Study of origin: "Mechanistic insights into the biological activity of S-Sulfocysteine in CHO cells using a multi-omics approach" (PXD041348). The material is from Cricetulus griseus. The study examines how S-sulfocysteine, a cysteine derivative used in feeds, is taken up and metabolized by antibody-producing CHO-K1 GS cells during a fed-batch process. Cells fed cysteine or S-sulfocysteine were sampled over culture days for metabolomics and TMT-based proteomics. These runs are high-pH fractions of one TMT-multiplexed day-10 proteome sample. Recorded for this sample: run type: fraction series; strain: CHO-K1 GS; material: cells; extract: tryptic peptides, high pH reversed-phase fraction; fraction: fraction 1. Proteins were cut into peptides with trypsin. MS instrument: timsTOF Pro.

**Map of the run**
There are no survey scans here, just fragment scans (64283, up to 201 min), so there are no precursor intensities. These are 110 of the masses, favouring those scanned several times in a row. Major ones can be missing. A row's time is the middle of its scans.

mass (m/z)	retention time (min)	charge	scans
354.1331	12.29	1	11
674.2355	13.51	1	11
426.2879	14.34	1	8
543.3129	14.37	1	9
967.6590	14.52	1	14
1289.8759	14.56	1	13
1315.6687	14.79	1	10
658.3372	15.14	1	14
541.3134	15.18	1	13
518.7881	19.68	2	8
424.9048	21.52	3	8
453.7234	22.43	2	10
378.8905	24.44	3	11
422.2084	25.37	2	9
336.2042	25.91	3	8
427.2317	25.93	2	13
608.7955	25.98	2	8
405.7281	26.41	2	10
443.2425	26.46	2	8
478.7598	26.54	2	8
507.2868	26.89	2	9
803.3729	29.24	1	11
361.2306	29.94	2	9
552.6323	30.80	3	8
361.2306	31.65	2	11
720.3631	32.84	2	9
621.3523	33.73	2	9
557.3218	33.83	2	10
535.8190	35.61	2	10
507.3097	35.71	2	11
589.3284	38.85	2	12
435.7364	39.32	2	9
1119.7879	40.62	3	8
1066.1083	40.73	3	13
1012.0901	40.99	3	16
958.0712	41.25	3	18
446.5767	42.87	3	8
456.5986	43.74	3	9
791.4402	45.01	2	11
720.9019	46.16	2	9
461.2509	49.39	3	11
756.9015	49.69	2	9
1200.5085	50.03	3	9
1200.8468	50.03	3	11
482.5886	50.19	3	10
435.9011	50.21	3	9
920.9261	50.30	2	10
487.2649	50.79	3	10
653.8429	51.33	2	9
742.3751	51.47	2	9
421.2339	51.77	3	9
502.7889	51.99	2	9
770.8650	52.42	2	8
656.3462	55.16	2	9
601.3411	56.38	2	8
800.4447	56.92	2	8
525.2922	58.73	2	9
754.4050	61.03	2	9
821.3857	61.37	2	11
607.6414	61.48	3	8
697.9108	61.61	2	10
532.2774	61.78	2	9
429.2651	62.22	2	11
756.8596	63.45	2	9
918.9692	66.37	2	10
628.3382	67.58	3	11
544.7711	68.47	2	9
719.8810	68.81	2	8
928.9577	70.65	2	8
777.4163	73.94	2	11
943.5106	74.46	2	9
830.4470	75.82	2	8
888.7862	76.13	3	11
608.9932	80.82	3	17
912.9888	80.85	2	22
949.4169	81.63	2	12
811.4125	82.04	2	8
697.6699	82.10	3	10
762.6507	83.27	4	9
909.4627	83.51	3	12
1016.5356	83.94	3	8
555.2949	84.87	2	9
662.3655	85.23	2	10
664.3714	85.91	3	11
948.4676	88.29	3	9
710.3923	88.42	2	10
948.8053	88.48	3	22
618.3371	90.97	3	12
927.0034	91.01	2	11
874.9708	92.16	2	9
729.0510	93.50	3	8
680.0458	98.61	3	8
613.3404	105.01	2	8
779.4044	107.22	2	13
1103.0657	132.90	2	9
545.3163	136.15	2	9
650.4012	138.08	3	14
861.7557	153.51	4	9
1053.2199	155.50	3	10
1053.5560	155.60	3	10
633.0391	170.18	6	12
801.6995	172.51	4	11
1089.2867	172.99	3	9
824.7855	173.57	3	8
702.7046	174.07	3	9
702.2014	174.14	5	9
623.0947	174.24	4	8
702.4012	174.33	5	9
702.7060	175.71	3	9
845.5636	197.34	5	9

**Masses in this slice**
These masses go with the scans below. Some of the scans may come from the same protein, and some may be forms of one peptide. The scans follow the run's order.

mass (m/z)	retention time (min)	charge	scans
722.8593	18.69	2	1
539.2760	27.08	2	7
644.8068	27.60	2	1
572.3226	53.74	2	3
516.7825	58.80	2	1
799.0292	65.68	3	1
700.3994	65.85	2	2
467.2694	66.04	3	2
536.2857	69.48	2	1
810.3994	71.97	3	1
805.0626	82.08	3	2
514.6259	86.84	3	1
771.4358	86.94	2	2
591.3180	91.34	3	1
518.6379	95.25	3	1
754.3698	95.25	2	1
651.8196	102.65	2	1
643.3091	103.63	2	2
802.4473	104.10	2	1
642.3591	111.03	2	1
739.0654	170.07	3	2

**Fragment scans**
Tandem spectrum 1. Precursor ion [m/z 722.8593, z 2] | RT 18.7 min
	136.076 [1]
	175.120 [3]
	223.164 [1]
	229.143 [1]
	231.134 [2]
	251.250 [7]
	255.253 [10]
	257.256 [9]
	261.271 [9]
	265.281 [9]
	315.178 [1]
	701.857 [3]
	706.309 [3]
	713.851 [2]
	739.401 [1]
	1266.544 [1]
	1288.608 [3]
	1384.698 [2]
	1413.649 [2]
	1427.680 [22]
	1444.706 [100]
ID: [TMTpro]-RYDSNSGGER (prob. 0.60)
Protein: 26S proteasome regulatory subunit 4 (Psmc1, A0A3L7HI87), if the peptide is right
Ion assignments: immonium Y = 136.076, y_1 = 175.120, y_7 = 706.309, precursor-H2O++ = 713.851, b_3 = 739.401, precursor = 1444.706

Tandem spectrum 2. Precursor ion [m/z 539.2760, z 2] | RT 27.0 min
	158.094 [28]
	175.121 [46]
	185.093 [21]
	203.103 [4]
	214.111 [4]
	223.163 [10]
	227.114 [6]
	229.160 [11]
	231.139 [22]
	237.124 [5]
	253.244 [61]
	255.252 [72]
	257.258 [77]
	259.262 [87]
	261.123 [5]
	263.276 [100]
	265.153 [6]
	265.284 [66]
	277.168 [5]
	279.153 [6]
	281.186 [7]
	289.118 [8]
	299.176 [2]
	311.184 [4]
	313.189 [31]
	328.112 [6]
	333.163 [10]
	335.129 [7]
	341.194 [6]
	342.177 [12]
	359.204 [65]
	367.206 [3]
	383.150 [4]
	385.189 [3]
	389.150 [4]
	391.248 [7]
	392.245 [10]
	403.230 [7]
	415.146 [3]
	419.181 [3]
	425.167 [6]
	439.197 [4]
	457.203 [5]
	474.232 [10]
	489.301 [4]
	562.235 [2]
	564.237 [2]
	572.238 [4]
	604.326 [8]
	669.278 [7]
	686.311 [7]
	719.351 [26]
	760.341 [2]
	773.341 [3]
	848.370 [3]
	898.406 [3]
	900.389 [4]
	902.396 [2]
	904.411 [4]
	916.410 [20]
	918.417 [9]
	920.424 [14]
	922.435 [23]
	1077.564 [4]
ID: [TMTpro]-SPDDPSR (prob. 0.98)
Protein: phosphopyruvate hydratase (LOC113830659, A0A9J7JD91)
Ion assignments: y_1-NH3 = 158.094, y_1 = 175.121, PDD internal = 328.112, y_3-H2O = 341.194, y_3-NH3 = 342.177, y_3 = 359.204, b_1 = 392.245, DDPS internal = 415.146, PDDP internal = 425.167, y_4-NH3 = 457.203, y_4 = 474.232, b_2 = 489.301, y_5-NH3 = 572.238, b_3 = 604.326, y_6-NH3 = 669.278, y_6 = 686.311, b_4 = 719.351

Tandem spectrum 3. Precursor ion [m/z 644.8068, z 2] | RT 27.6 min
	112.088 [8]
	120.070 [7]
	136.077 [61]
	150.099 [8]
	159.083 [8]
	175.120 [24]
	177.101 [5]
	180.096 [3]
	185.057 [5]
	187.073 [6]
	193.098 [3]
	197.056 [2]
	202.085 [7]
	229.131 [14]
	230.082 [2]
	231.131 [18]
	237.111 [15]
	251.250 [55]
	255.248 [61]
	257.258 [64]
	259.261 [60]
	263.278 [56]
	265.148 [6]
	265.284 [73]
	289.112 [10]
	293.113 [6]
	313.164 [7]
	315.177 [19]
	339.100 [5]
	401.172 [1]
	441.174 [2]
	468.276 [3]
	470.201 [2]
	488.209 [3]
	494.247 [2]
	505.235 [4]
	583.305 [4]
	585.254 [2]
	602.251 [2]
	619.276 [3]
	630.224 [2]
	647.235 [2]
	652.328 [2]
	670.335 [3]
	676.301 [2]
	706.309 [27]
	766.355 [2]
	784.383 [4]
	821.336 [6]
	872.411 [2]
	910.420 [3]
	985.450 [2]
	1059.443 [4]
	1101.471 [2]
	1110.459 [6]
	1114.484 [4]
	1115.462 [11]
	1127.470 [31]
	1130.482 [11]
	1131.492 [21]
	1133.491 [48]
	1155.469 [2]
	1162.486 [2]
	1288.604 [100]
ID: [TMTpro]-YDSNSGGER (prob. 0.99)
Protein: 26S proteasome regulatory subunit 4 (Psmc1, A0A3L7HI87)
Ion assignments: immonium R-NH3 = 112.088, immonium Y = 136.077, y_1 = 175.120, y_4-NH3 = 401.172, b_1 = 468.276, y_5-NH3 = 488.209, y_5 = 505.235, b_2 = 583.305, y_6-NH3 = 602.251, y_6 = 619.276, b_3-H2O = 652.328, b_3 = 670.335, y_7 = 706.309, b_4 = 784.383, y_8 = 821.336, b_6-H2O = 910.420, b_7 = 985.450, b_8 = 1114.484, precursor = 1288.604

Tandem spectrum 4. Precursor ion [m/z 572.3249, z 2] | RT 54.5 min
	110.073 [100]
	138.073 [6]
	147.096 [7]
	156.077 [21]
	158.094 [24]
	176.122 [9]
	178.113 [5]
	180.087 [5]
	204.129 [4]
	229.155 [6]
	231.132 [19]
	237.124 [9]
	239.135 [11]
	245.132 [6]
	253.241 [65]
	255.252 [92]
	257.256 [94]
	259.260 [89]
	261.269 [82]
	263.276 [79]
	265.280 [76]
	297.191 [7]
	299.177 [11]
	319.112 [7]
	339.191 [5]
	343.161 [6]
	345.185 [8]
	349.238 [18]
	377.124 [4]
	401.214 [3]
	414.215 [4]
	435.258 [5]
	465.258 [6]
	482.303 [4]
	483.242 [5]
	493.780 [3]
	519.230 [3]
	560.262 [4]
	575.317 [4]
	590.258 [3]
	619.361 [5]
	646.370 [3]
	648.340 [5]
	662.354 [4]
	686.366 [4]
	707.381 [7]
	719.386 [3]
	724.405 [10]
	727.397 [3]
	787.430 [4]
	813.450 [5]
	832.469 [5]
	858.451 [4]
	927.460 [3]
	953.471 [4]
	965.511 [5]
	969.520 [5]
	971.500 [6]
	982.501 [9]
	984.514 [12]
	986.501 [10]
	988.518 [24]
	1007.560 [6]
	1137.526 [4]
ID: [TMTpro]-DLEGLHR (prob. 0.90)
Protein: Stromal interaction molecule 1 (A0A8C2QMI8)
Ion assignments: immonium H = 110.073, y_1-NH3 = 158.094, y_4-NH3 = 465.258, y_6-NH3 = 707.381, b_4 = 719.386, y_6 = 724.405, b_5 = 832.469, b_6 = 969.520

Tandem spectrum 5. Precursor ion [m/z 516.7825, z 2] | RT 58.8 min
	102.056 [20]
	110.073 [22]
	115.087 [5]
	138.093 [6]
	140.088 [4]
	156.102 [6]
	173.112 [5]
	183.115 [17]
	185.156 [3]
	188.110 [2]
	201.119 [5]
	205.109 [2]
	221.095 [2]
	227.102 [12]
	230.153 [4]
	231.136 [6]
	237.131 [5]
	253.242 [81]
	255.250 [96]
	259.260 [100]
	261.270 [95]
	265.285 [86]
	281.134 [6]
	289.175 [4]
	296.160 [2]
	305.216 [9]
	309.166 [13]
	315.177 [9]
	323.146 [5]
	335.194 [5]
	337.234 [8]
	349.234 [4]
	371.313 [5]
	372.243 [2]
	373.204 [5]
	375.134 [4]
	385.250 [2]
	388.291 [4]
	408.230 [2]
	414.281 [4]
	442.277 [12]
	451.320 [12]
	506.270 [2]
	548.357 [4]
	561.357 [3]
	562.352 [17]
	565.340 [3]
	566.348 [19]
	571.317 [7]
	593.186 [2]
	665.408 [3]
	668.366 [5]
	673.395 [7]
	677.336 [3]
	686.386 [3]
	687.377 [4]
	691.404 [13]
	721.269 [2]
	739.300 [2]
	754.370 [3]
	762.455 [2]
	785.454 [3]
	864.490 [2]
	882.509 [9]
ID: no reliable match

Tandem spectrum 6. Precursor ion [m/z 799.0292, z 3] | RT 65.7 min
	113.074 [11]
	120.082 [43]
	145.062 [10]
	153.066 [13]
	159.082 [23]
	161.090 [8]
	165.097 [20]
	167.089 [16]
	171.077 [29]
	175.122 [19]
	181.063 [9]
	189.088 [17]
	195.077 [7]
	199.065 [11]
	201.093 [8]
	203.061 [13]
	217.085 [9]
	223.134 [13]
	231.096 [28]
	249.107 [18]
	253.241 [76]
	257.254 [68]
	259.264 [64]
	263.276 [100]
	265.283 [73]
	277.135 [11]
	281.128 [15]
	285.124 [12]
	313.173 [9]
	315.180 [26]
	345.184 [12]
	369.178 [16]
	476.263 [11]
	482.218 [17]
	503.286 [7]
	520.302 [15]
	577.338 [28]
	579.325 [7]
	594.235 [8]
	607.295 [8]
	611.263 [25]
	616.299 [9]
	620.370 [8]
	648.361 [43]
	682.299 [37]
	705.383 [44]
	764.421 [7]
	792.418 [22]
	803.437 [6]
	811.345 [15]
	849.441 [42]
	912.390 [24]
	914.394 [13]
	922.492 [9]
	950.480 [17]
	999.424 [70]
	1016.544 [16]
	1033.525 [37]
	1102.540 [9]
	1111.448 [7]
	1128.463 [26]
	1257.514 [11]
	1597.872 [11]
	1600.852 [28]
ID: [TMTpro]-NTGAGSGTTSEESTEAEFC[Carbamidomethyl]R (prob. 0.99)
Protein: Stromal interaction molecule 1 (A0A8C2QMI8)
Ion assignments: immonium F = 120.082, y_1 = 175.122, y_3 = 482.218, b_2-NH3 = 503.286, b_2 = 520.302, b_3 = 577.338, y_4-NH3 = 594.235, y_4 = 611.263, a_4 = 620.370, b_4 = 648.361, y_5 = 682.299, b_5 = 705.383, a_6 = 764.421, b_6 = 792.418, y_6 = 811.345, b_7 = 849.441, y_7 = 912.390, a_8 = 922.492, b_8 = 950.480, y_8 = 999.424, b_9-H2O = 1033.525, y_9-NH3 = 1111.448, y_9 = 1128.463, y_10 = 1257.514

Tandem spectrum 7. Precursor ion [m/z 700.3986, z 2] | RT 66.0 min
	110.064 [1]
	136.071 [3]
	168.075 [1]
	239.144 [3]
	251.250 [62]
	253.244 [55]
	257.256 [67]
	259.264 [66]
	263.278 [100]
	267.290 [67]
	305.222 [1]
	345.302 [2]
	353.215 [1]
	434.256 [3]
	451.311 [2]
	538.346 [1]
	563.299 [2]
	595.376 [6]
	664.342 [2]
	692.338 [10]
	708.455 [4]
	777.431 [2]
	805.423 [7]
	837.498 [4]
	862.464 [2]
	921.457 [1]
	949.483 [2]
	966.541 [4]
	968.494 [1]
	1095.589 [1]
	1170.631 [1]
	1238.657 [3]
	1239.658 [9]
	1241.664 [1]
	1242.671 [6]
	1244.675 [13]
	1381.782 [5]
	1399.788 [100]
ID: [TMTpro]-EEELGSK[TMTpro] (prob. 0.90)
Protein: phosphopyruvate hydratase (LOC113830659, A0A9J7JD91)
Ion assignments: b_1 = 434.256, y_1 = 451.311, y_2 = 538.346, b_2 = 563.299, y_3 = 595.376, a_3 = 664.342, b_3 = 692.338, y_4 = 708.455, a_4 = 777.431, b_4 = 805.423, y_5 = 837.498, b_6 = 949.483, y_6 = 966.541, precursor = 1399.788

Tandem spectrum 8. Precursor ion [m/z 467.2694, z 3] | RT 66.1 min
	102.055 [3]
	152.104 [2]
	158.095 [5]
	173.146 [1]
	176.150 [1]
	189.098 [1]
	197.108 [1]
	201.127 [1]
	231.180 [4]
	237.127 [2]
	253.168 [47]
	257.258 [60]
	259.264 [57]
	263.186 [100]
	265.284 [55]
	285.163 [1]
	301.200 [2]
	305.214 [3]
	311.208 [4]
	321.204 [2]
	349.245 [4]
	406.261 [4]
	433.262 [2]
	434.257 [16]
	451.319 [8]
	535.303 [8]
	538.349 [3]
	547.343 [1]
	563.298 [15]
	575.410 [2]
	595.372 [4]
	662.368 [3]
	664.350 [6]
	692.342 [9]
The same neutral mass as scan 7, at another charge and at about the same time. The peaks in common include that scan's b_1, b_2, b_3, y_1, y_2 and y_3.
ID: [TMTpro]-EEELGSK[TMTpro] (prob. 0.99)
Protein: phosphopyruvate hydratase (LOC113830659, A0A9J7JD91)
Ion assignments: immonium E = 102.055, whole tag = 305.214, a_1 = 406.261, b_1 = 434.257, y_1 = 451.319, a_2 = 535.303, y_2 = 538.349, b_2 = 563.298, y_3 = 595.372, a_3 = 664.350, b_3 = 692.342

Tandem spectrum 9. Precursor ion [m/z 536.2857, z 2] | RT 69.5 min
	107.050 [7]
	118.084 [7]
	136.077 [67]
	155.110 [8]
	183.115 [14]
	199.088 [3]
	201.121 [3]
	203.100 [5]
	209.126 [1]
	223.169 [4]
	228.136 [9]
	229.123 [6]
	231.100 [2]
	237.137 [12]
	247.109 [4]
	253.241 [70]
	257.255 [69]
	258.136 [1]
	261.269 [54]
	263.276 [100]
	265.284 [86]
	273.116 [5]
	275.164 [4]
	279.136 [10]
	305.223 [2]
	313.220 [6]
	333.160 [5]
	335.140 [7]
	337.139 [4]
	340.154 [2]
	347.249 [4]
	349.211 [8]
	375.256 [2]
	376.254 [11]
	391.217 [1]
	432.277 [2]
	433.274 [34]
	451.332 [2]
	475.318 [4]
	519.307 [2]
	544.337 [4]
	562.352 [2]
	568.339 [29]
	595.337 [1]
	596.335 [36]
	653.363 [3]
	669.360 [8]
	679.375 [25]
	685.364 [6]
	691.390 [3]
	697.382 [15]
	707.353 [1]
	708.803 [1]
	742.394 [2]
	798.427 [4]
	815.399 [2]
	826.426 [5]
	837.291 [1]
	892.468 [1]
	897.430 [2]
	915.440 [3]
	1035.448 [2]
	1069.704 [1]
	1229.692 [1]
ID: [TMTpro]-AGYTEQV (prob. 0.98)
Protein: phosphopyruvate hydratase (LOC113830659, A0A9J7JD91)
Ion assignments: y_1 = 118.084, immonium Y = 136.077, y_2-H2O = 228.136, b_1 = 376.254, b_2 = 433.274, a_3 = 568.339, b_3 = 596.335, b_4-H2O = 679.375, b_4 = 697.382, a_5 = 798.427, b_5 = 826.426

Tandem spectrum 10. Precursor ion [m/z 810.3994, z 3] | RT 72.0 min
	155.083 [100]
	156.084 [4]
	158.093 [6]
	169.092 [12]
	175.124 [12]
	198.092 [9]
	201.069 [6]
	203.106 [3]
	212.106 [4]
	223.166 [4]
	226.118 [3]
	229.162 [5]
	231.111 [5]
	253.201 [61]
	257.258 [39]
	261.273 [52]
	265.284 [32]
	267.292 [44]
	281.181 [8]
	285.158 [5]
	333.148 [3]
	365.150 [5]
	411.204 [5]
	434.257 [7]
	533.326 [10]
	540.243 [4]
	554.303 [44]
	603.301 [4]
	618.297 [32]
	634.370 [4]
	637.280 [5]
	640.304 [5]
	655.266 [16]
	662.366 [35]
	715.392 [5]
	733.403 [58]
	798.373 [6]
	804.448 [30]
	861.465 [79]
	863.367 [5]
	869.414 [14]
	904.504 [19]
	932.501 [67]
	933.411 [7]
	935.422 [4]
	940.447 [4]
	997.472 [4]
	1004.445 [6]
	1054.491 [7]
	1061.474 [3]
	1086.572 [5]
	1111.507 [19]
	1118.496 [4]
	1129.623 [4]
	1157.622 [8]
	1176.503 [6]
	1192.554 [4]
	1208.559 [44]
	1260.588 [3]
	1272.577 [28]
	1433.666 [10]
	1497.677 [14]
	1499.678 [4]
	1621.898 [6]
ID: [TMTpro]-EVEAAGAPGAPGGGAAEDPAQM[Oxidation]R (prob. 0.90)
Protein: Metadherin (Mtdh, A0A8C2QFL3)
Ion assignments: y_1-NH3 = 158.093, GAP internal = 226.118, b_1 = 434.257, b_2 = 533.326, y_5-CH4SO = 554.303, y_5 = 618.297, a_3 = 634.370, b_3 = 662.366, b_4-H2O = 715.392, b_4 = 733.403, y_7-CH4SO = 798.373, b_5 = 804.448, b_6 = 861.465, y_8-CH4SO = 869.414, a_7 = 904.504, b_7 = 932.501, y_8 = 933.411, y_9-CH4SO = 940.447, y_10-CH4SO = 997.472, y_9 = 1004.445, y_11-CH4SO = 1054.491, y_10 = 1061.474, b_9 = 1086.572, y_12-CH4SO = 1111.507, y_11 = 1118.496, a_10 = 1129.623, b_10 = 1157.622, y_13-CH4SO = 1208.559, y_13 = 1272.577, y_16 = 1497.677

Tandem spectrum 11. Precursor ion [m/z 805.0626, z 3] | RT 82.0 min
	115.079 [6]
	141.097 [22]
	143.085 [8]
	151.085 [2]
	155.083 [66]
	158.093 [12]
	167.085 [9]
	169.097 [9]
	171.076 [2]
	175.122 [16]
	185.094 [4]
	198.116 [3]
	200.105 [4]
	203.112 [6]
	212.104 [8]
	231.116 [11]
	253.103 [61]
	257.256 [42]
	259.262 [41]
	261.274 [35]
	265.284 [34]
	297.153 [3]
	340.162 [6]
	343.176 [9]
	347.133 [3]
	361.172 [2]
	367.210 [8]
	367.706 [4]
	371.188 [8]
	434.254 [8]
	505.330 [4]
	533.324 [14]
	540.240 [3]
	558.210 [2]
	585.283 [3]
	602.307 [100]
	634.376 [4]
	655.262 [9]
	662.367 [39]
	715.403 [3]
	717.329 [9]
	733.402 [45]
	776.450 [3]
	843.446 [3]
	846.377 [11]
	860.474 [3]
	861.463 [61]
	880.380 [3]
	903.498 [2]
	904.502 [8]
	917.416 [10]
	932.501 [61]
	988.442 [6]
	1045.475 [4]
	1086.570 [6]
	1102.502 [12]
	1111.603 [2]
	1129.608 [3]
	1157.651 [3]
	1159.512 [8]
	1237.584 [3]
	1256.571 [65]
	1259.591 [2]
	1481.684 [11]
Relative to scan 10, this peptide measures about 16.01 Da lighter. The peaks in common include that scan's b_1, b_2, b_3, b_4, b_6, b_7 and b_9. Moved by the same mass: scan 10's y_8 to 917.416, y_9 to 988.442, y_10 to 1045.475, y_11 to 1102.502, y_13 to 1256.571.
ID: [TMTpro]-EVEAAGAPGAPGGGAAEDPAQMR (prob. 0.99)
Protein: Metadherin (Mtdh, A0A8C2QFL3)
Ion assignments: PG internal = 155.083, y_1-NH3 = 158.093, AP internal = 169.097, y_1 = 175.122, PGG internal = 212.104, PAQ internal = 297.153, PGGGA internal = 340.162, b_1 = 434.254, a_2 = 505.330, b_2 = 533.324, y_5-NH3 = 585.283, y_5 = 602.307, a_3 = 634.376, b_3 = 662.367, b_4-H2O = 715.403, y_6 = 717.329, b_4 = 733.402, b_6-H2O = 843.446, y_7 = 846.377, b_6 = 861.463, a_7 = 904.502, y_8 = 917.416, b_7 = 932.501, y_9 = 988.442, y_10 = 1045.475, b_9 = 1086.570, y_11 = 1102.502, y_12 = 1159.512, y_13 = 1256.571, y_16 = 1481.684

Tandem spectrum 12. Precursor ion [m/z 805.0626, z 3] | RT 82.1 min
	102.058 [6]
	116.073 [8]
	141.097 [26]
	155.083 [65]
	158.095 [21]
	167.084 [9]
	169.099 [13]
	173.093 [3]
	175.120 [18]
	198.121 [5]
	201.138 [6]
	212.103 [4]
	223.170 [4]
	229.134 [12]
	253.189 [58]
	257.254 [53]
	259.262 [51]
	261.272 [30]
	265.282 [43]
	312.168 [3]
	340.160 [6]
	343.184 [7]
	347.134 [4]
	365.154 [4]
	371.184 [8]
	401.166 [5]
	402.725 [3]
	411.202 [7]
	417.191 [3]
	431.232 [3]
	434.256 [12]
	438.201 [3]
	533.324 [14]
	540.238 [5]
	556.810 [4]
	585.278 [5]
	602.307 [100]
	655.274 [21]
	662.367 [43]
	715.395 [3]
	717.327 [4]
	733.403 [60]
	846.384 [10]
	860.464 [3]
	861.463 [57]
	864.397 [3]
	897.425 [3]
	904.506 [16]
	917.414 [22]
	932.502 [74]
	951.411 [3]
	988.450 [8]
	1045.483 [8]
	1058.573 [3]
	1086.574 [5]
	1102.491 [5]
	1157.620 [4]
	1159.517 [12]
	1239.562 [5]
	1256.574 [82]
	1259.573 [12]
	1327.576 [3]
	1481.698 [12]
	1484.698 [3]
Same precursor as scan 11 and at about the same time. Shared peaks include that scan's y_7, y_8, y_9, y_10, y_11, y_12, y_13 and y_16.
ID: [TMTpro]-EVEAAGAPGAPGGGAAEDPAQMR (prob. 0.99)
Protein: Metadherin (Mtdh, A0A8C2QFL3)
Ion assignments: PG internal = 155.083, y_1-NH3 = 158.095, AP internal = 169.099, y_1 = 175.120, PGG internal = 212.103, PGGGA internal = 340.160, y_3-NH3 = 417.191, b_1 = 434.256, b_2 = 533.324, y_5-NH3 = 585.278, y_5 = 602.307, b_3 = 662.367, b_4-H2O = 715.395, y_6 = 717.327, b_4 = 733.403, y_7 = 846.384, b_6 = 861.463, a_7 = 904.506, y_8 = 917.414, b_7 = 932.502, y_9 = 988.450, y_10 = 1045.483, a_9 = 1058.573, b_9 = 1086.574, y_11 = 1102.491, b_10 = 1157.620, y_12 = 1159.517, y_13 = 1256.574, y_16 = 1481.698

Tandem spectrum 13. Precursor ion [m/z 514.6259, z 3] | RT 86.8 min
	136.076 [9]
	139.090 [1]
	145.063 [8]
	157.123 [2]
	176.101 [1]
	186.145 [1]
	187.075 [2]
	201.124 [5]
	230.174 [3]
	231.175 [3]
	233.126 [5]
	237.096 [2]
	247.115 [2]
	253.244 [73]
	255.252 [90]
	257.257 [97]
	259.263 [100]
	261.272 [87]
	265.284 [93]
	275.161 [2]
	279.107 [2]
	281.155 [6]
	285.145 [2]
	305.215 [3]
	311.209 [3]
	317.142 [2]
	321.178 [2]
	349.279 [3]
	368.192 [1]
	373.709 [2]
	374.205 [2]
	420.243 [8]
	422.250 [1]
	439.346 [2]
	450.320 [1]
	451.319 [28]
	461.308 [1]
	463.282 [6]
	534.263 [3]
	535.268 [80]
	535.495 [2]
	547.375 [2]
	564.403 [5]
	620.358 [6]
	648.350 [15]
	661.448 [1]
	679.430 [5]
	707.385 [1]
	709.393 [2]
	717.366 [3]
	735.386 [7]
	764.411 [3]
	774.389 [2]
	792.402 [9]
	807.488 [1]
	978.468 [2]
ID: [TMTpro]-DDLSGADIK[TMTpro] (prob. 0.99)
Protein: 26S proteasome regulatory subunit 4 (Psmc1, A0A3L7HI87)
Ion assignments: whole tag = 305.215, b_1 = 420.243, y_1 = 451.319, b_2 = 535.268, y_2-NH3 = 547.375, y_2 = 564.403, a_3 = 620.358, b_3 = 648.350, y_3 = 679.430, a_4 = 707.385, b_4-H2O = 717.366, b_4 = 735.386, a_5 = 764.411, b_5-H2O = 774.389, b_5 = 792.402, y_5 = 807.488, b_7 = 978.468

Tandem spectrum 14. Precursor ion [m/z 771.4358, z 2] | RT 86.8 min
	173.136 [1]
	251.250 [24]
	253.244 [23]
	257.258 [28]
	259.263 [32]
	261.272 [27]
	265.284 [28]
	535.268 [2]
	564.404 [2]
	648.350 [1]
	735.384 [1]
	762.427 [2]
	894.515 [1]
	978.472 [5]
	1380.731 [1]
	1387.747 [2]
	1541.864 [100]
Same neutral mass as scan 13, in a different charge state and at about the same time. The peaks in common include that scan's b_2, b_3, b_4, b_7 and y_2.
ID: [TMTpro]-DDLSGADIK[TMTpro] (prob. 0.90)
Protein: 26S proteasome regulatory subunit 4 (Psmc1, A0A3L7HI87)
Ion assignments: b_2 = 535.268, y_2 = 564.404, b_3 = 648.350, b_4 = 735.384, precursor-H2O++ = 762.427, y_6 = 894.515, b_7 = 978.472, precursor = 1541.864

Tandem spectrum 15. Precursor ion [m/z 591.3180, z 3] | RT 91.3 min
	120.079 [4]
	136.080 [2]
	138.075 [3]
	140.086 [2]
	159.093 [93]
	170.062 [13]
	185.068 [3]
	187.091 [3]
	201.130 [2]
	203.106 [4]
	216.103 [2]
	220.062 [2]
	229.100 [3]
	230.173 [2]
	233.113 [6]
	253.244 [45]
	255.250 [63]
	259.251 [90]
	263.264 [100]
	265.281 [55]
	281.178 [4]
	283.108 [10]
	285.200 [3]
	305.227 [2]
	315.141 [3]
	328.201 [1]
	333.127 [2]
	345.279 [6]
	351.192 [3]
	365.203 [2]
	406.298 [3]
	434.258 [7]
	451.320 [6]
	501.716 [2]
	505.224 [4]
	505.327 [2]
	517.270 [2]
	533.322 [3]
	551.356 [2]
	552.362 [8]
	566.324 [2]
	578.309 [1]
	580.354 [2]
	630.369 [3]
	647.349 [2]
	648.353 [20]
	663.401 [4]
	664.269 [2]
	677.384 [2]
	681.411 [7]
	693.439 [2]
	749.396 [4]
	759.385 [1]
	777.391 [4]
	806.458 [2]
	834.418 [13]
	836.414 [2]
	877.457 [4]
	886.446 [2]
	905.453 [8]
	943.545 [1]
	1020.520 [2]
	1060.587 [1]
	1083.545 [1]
ID: [TMTpro]-EVDEGAWETK[TMTpro] (prob. 0.99)
Protein: Metadherin (Mtdh, A0A8C2QFL3)
Ion assignments: immonium W = 159.093, b_1 = 434.258, y_1 = 451.320, a_2 = 505.327, b_2 = 533.322, y_2 = 552.362, b_3 = 648.353, y_3-H2O = 663.401, y_3 = 681.411, a_4 = 749.396, b_4-H2O = 759.385, b_4 = 777.391, b_5 = 834.418, a_6 = 877.457, b_6 = 905.453

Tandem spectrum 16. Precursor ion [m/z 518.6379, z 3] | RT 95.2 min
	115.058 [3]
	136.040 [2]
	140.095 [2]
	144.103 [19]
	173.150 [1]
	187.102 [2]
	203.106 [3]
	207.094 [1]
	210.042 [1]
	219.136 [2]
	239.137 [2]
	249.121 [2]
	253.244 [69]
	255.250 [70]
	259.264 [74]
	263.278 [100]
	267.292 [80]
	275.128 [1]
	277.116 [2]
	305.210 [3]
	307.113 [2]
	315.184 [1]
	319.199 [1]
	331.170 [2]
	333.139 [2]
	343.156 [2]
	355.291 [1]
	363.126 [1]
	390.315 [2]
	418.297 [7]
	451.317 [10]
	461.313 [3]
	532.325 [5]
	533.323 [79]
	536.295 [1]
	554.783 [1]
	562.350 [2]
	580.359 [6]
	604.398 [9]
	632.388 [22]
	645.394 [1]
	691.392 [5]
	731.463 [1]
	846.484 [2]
ID: [TMTpro]-LDVVDQEK[TMTpro] (prob. 0.99)
Protein: phosphopyruvate hydratase (LOC113830659, A0A9J7JD91)
Ion assignments: whole tag = 305.210, b_1 = 418.297, y_1 = 451.317, b_2 = 533.323, y_2-H2O = 562.350, y_2 = 580.359, a_3 = 604.398, b_3 = 632.388, y_3-NH3 = 691.392, b_4 = 731.463, b_5 = 846.484

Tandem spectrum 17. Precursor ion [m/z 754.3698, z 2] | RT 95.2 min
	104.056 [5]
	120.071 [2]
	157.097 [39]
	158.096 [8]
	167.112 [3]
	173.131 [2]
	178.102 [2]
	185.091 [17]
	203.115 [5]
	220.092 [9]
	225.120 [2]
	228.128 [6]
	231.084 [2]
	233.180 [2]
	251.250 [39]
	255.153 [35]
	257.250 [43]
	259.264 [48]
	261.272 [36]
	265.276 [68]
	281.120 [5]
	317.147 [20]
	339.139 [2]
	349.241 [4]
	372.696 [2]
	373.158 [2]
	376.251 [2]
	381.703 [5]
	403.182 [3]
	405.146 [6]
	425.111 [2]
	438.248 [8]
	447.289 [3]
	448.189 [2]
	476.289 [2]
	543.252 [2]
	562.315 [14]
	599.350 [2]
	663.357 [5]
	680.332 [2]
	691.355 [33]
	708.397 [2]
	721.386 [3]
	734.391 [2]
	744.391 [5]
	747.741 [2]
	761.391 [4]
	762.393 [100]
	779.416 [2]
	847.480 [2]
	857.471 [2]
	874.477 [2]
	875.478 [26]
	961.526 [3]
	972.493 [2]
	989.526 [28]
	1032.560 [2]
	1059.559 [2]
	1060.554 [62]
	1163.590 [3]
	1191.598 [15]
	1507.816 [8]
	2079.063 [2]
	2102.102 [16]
ID: [TMTpro]-AADEALNAMPSN (prob. 0.99)
Protein: Stromal interaction molecule 1 (A0A8C2QMI8)
Ion assignments: PS-CO internal = 157.097, PS internal = 185.091, y_2 = 220.092, y_3 = 317.147, b_1 = 376.251, b_2 = 447.289, y_4 = 448.189, b_3 = 562.315, b_4 = 691.355, b_5-H2O = 744.391, b_5 = 762.393, a_6 = 847.480, b_6-H2O = 857.471, b_6 = 875.478, a_7 = 961.526, b_7-NH3 = 972.493, b_7 = 989.526, a_8 = 1032.560, b_8 = 1060.554, b_9 = 1191.598

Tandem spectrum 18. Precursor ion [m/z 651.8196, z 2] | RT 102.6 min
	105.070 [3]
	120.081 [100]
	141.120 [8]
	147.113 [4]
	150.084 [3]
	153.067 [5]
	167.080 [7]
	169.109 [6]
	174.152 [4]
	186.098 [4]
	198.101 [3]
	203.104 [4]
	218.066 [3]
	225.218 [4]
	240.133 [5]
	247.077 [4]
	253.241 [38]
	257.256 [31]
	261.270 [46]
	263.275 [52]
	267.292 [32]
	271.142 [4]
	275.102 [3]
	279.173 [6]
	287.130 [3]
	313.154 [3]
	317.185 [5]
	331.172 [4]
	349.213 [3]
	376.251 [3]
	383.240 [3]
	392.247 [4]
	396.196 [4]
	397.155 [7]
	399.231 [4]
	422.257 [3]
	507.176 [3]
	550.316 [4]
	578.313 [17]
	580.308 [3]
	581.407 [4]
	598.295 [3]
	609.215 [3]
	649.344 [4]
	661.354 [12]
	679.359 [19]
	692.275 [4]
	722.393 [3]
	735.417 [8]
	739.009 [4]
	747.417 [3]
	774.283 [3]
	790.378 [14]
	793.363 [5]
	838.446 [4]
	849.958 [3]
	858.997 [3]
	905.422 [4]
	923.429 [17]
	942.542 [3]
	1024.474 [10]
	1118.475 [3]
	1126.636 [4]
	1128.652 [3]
ID: [TMTpro]-SGETEDTFI (prob. 0.98)
Protein: phosphopyruvate hydratase (LOC113830659, A0A9J7JD91)
Ion assignments: immonium F = 120.081, y_2 = 279.173, b_1 = 392.247, a_3 = 550.316, b_3 = 578.313, b_4-H2O = 661.354, b_4 = 679.359, b_6-H2O = 905.422, b_6 = 923.429, b_7 = 1024.474

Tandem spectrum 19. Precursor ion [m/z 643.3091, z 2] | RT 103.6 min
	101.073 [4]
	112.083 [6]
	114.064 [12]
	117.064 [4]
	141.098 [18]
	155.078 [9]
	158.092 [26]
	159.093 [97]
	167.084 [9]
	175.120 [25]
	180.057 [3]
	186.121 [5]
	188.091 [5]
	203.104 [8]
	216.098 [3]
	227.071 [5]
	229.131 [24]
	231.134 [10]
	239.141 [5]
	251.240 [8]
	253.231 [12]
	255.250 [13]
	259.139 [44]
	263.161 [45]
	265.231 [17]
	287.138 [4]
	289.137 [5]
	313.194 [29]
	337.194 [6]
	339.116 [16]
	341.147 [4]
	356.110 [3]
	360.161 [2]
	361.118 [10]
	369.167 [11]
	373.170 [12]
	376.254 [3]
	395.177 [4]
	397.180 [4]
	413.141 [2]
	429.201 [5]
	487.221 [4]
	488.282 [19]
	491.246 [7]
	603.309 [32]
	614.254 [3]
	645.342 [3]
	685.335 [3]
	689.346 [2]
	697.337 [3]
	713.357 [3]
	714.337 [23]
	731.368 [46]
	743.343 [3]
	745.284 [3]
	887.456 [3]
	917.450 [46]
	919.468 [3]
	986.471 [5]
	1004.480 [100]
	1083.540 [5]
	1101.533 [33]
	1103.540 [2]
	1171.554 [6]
ID: [Acetyl]-AAPSWQDELAR (prob. 0.99)
Protein: Metadherin (Mtdh, A0A8C2QFL3)
Ion assignments: y_1-NH3 = 158.092, immonium W = 159.093, b_2-H2O = 167.084, y_1 = 175.120, y_2-NH3 = 229.131, DELA internal = 429.201, y_4 = 488.282, y_5 = 603.309, PSWQD internal = 614.254, y_6-H2O = 713.357, y_6-NH3 = 714.337, y_6 = 731.368, y_7 = 917.450, y_8-H2O = 986.471, y_8 = 1004.480, y_9 = 1101.533

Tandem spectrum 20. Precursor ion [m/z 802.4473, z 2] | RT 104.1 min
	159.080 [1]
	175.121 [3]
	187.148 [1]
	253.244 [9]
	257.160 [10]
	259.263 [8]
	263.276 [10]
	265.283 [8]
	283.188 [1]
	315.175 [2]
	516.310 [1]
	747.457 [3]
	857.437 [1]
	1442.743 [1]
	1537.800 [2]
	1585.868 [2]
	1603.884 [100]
ID: [TMTpro]-TIEVPEDEIVR (prob. 0.90)
Protein: Metadherin (Mtdh, A0A8C2QFL3)
Ion assignments: y_1 = 175.121, y_2-NH3 = 257.160, y_4 = 516.310, b_4 = 747.457, y_7 = 857.437, precursor = 1603.884

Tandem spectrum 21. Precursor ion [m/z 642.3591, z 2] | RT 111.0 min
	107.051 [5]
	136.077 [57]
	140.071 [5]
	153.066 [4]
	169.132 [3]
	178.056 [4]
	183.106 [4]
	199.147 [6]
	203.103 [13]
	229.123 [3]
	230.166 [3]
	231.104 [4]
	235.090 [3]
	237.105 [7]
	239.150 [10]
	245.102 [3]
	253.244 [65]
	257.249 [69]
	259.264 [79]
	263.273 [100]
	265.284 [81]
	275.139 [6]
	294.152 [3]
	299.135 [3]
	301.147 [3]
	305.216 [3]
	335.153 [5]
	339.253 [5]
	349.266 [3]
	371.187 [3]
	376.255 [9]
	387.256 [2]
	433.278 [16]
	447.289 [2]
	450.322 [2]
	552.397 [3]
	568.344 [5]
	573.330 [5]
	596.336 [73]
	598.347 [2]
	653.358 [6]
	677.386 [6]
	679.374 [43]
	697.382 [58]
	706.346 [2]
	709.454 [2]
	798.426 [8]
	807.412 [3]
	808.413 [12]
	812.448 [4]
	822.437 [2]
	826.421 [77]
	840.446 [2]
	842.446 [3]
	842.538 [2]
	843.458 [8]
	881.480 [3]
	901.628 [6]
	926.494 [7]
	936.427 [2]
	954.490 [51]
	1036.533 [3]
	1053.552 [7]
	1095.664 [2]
Relative to scan 9, this peptide measures about 212.15 Da heavier. Shared peaks include that scan's b_1, b_2, b_3, b_4 and b_5.
ID: [TMTpro]-AGYTEQVVI (prob. 0.99)
Protein: phosphopyruvate hydratase (LOC113830659, A0A9J7JD91)
Ion assignments: immonium Y = 136.077, whole tag = 305.216, b_1 = 376.255, b_2 = 433.278, a_3 = 568.344, b_3 = 596.336, b_4-H2O = 679.374, b_4 = 697.382, a_5 = 798.426, b_5-H2O = 808.413, b_5 = 826.421, a_6 = 926.494, b_6 = 954.490, b_7-NH3 = 1036.533, b_7 = 1053.552

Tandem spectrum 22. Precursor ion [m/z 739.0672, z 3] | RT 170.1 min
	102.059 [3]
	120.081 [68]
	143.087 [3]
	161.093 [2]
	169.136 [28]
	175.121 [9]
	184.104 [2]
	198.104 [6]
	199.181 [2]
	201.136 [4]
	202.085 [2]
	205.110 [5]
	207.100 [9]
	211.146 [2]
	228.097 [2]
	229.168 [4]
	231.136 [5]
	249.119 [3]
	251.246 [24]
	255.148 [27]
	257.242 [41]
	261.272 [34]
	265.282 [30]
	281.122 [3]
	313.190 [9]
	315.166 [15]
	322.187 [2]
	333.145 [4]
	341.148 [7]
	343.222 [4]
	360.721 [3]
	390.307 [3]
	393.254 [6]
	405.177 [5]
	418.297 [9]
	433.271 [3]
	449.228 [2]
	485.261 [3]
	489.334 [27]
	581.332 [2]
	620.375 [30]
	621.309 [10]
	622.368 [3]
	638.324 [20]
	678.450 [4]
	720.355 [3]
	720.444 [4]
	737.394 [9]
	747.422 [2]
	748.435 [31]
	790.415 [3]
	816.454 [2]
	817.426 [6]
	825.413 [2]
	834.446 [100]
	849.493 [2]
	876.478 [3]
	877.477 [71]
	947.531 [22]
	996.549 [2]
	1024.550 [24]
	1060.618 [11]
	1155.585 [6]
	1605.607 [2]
ID: [TMTpro]-LAMQEFMILPVGASTFR (prob. 0.99)
Protein: phosphopyruvate hydratase (LOC113830659, A0A9J7JD91)
Ion assignments: immonium F = 120.081, y_1 = 175.121, LP internal = 211.146, VGAS internal = 315.166, y_2 = 322.187, a_1 = 390.307, QEF internal = 405.177, b_1 = 418.297, b_2 = 489.334, b_3 = 620.375, y_6 = 638.324, a_4 = 720.444, y_7 = 737.394, b_4 = 748.435, y_8-NH3 = 817.426, y_8 = 834.446, b_5 = 877.477, y_9 = 947.531, a_6 = 996.549, b_6 = 1024.550, y_10 = 1060.618, b_7 = 1155.585

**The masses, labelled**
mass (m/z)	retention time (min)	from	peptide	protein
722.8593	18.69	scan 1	[TMTpro]-RYDSNSGGER (uncertain)	Psmc1, if the peptide is right
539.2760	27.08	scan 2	[TMTpro]-SPDDPSR	phosphopyruvate hydratase (A0A9J7JD91)
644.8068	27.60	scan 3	[TMTpro]-YDSNSGGER	Psmc1
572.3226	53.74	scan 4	[TMTpro]-DLEGLHR	Stromal interaction molecule 1 (A0A8C2QMI8)
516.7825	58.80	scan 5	unassigned	-
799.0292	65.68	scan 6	[TMTpro]-NTGAGSGTTSEESTEAEFC[Carbamidomethyl]R	Stromal interaction molecule 1 (A0A8C2QMI8)
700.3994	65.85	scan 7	[TMTpro]-EEELGSK[TMTpro]	phosphopyruvate hydratase (A0A9J7JD91)
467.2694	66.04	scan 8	[TMTpro]-EEELGSK[TMTpro]	phosphopyruvate hydratase (A0A9J7JD91)
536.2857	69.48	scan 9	[TMTpro]-AGYTEQV	phosphopyruvate hydratase (A0A9J7JD91)
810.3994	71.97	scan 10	[TMTpro]-EVEAAGAPGAPGGGAAEDPAQM[Oxidation]R	Mtdh
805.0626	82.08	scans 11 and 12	[TMTpro]-EVEAAGAPGAPGGGAAEDPAQMR	Mtdh
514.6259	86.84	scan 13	[TMTpro]-DDLSGADIK[TMTpro]	Psmc1
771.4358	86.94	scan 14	[TMTpro]-DDLSGADIK[TMTpro]	Psmc1
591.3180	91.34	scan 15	[TMTpro]-EVDEGAWETK[TMTpro]	Mtdh
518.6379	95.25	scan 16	[TMTpro]-LDVVDQEK[TMTpro]	phosphopyruvate hydratase (A0A9J7JD91)
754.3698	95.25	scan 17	[TMTpro]-AADEALNAMPSN	Stromal interaction molecule 1 (A0A8C2QMI8)
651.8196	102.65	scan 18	[TMTpro]-SGETEDTFI	phosphopyruvate hydratase (A0A9J7JD91)
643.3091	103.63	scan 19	[Acetyl]-AAPSWQDELAR	Mtdh
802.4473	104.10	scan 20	[TMTpro]-TIEVPEDEIVR	Mtdh
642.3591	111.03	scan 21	[TMTpro]-AGYTEQVVI	phosphopyruvate hydratase (A0A9J7JD91)
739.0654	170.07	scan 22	[TMTpro]-LAMQEFMILPVGASTFR	phosphopyruvate hydratase (A0A9J7JD91)

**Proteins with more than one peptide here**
- Scans 2, 7, 8, 9, 16, 18, 21 and 22: 7 peptides of phosphopyruvate hydratase (LOC113830659, A0A9J7JD91). These scans cover residues 82-89, 163-179, 234-242, 263-269, 373-381 and 414-420 of its 434 residues.
- Scans 3, 13 and 14: 2 peptides of 26S proteasome regulatory subunit 4 (Psmc1, A0A3L7HI87). These scans cover residues 295-303 and 388-396 of its 440 residues. Scan 1 may belong here too.
- Scans 4, 6 and 17: 3 peptides of Stromal interaction molecule 1 (A0A8C2QMI8). These scans cover residues 31-50, 247-253 and 651-662 of its 793 residues.
- Scans 10, 11, 12, 15, 19 and 20: 4 peptides of Metadherin (Mtdh, A0A8C2QFL3). These scans cover residues 2-12, 90-112, 137-147 and 191-200 of its 587 residues.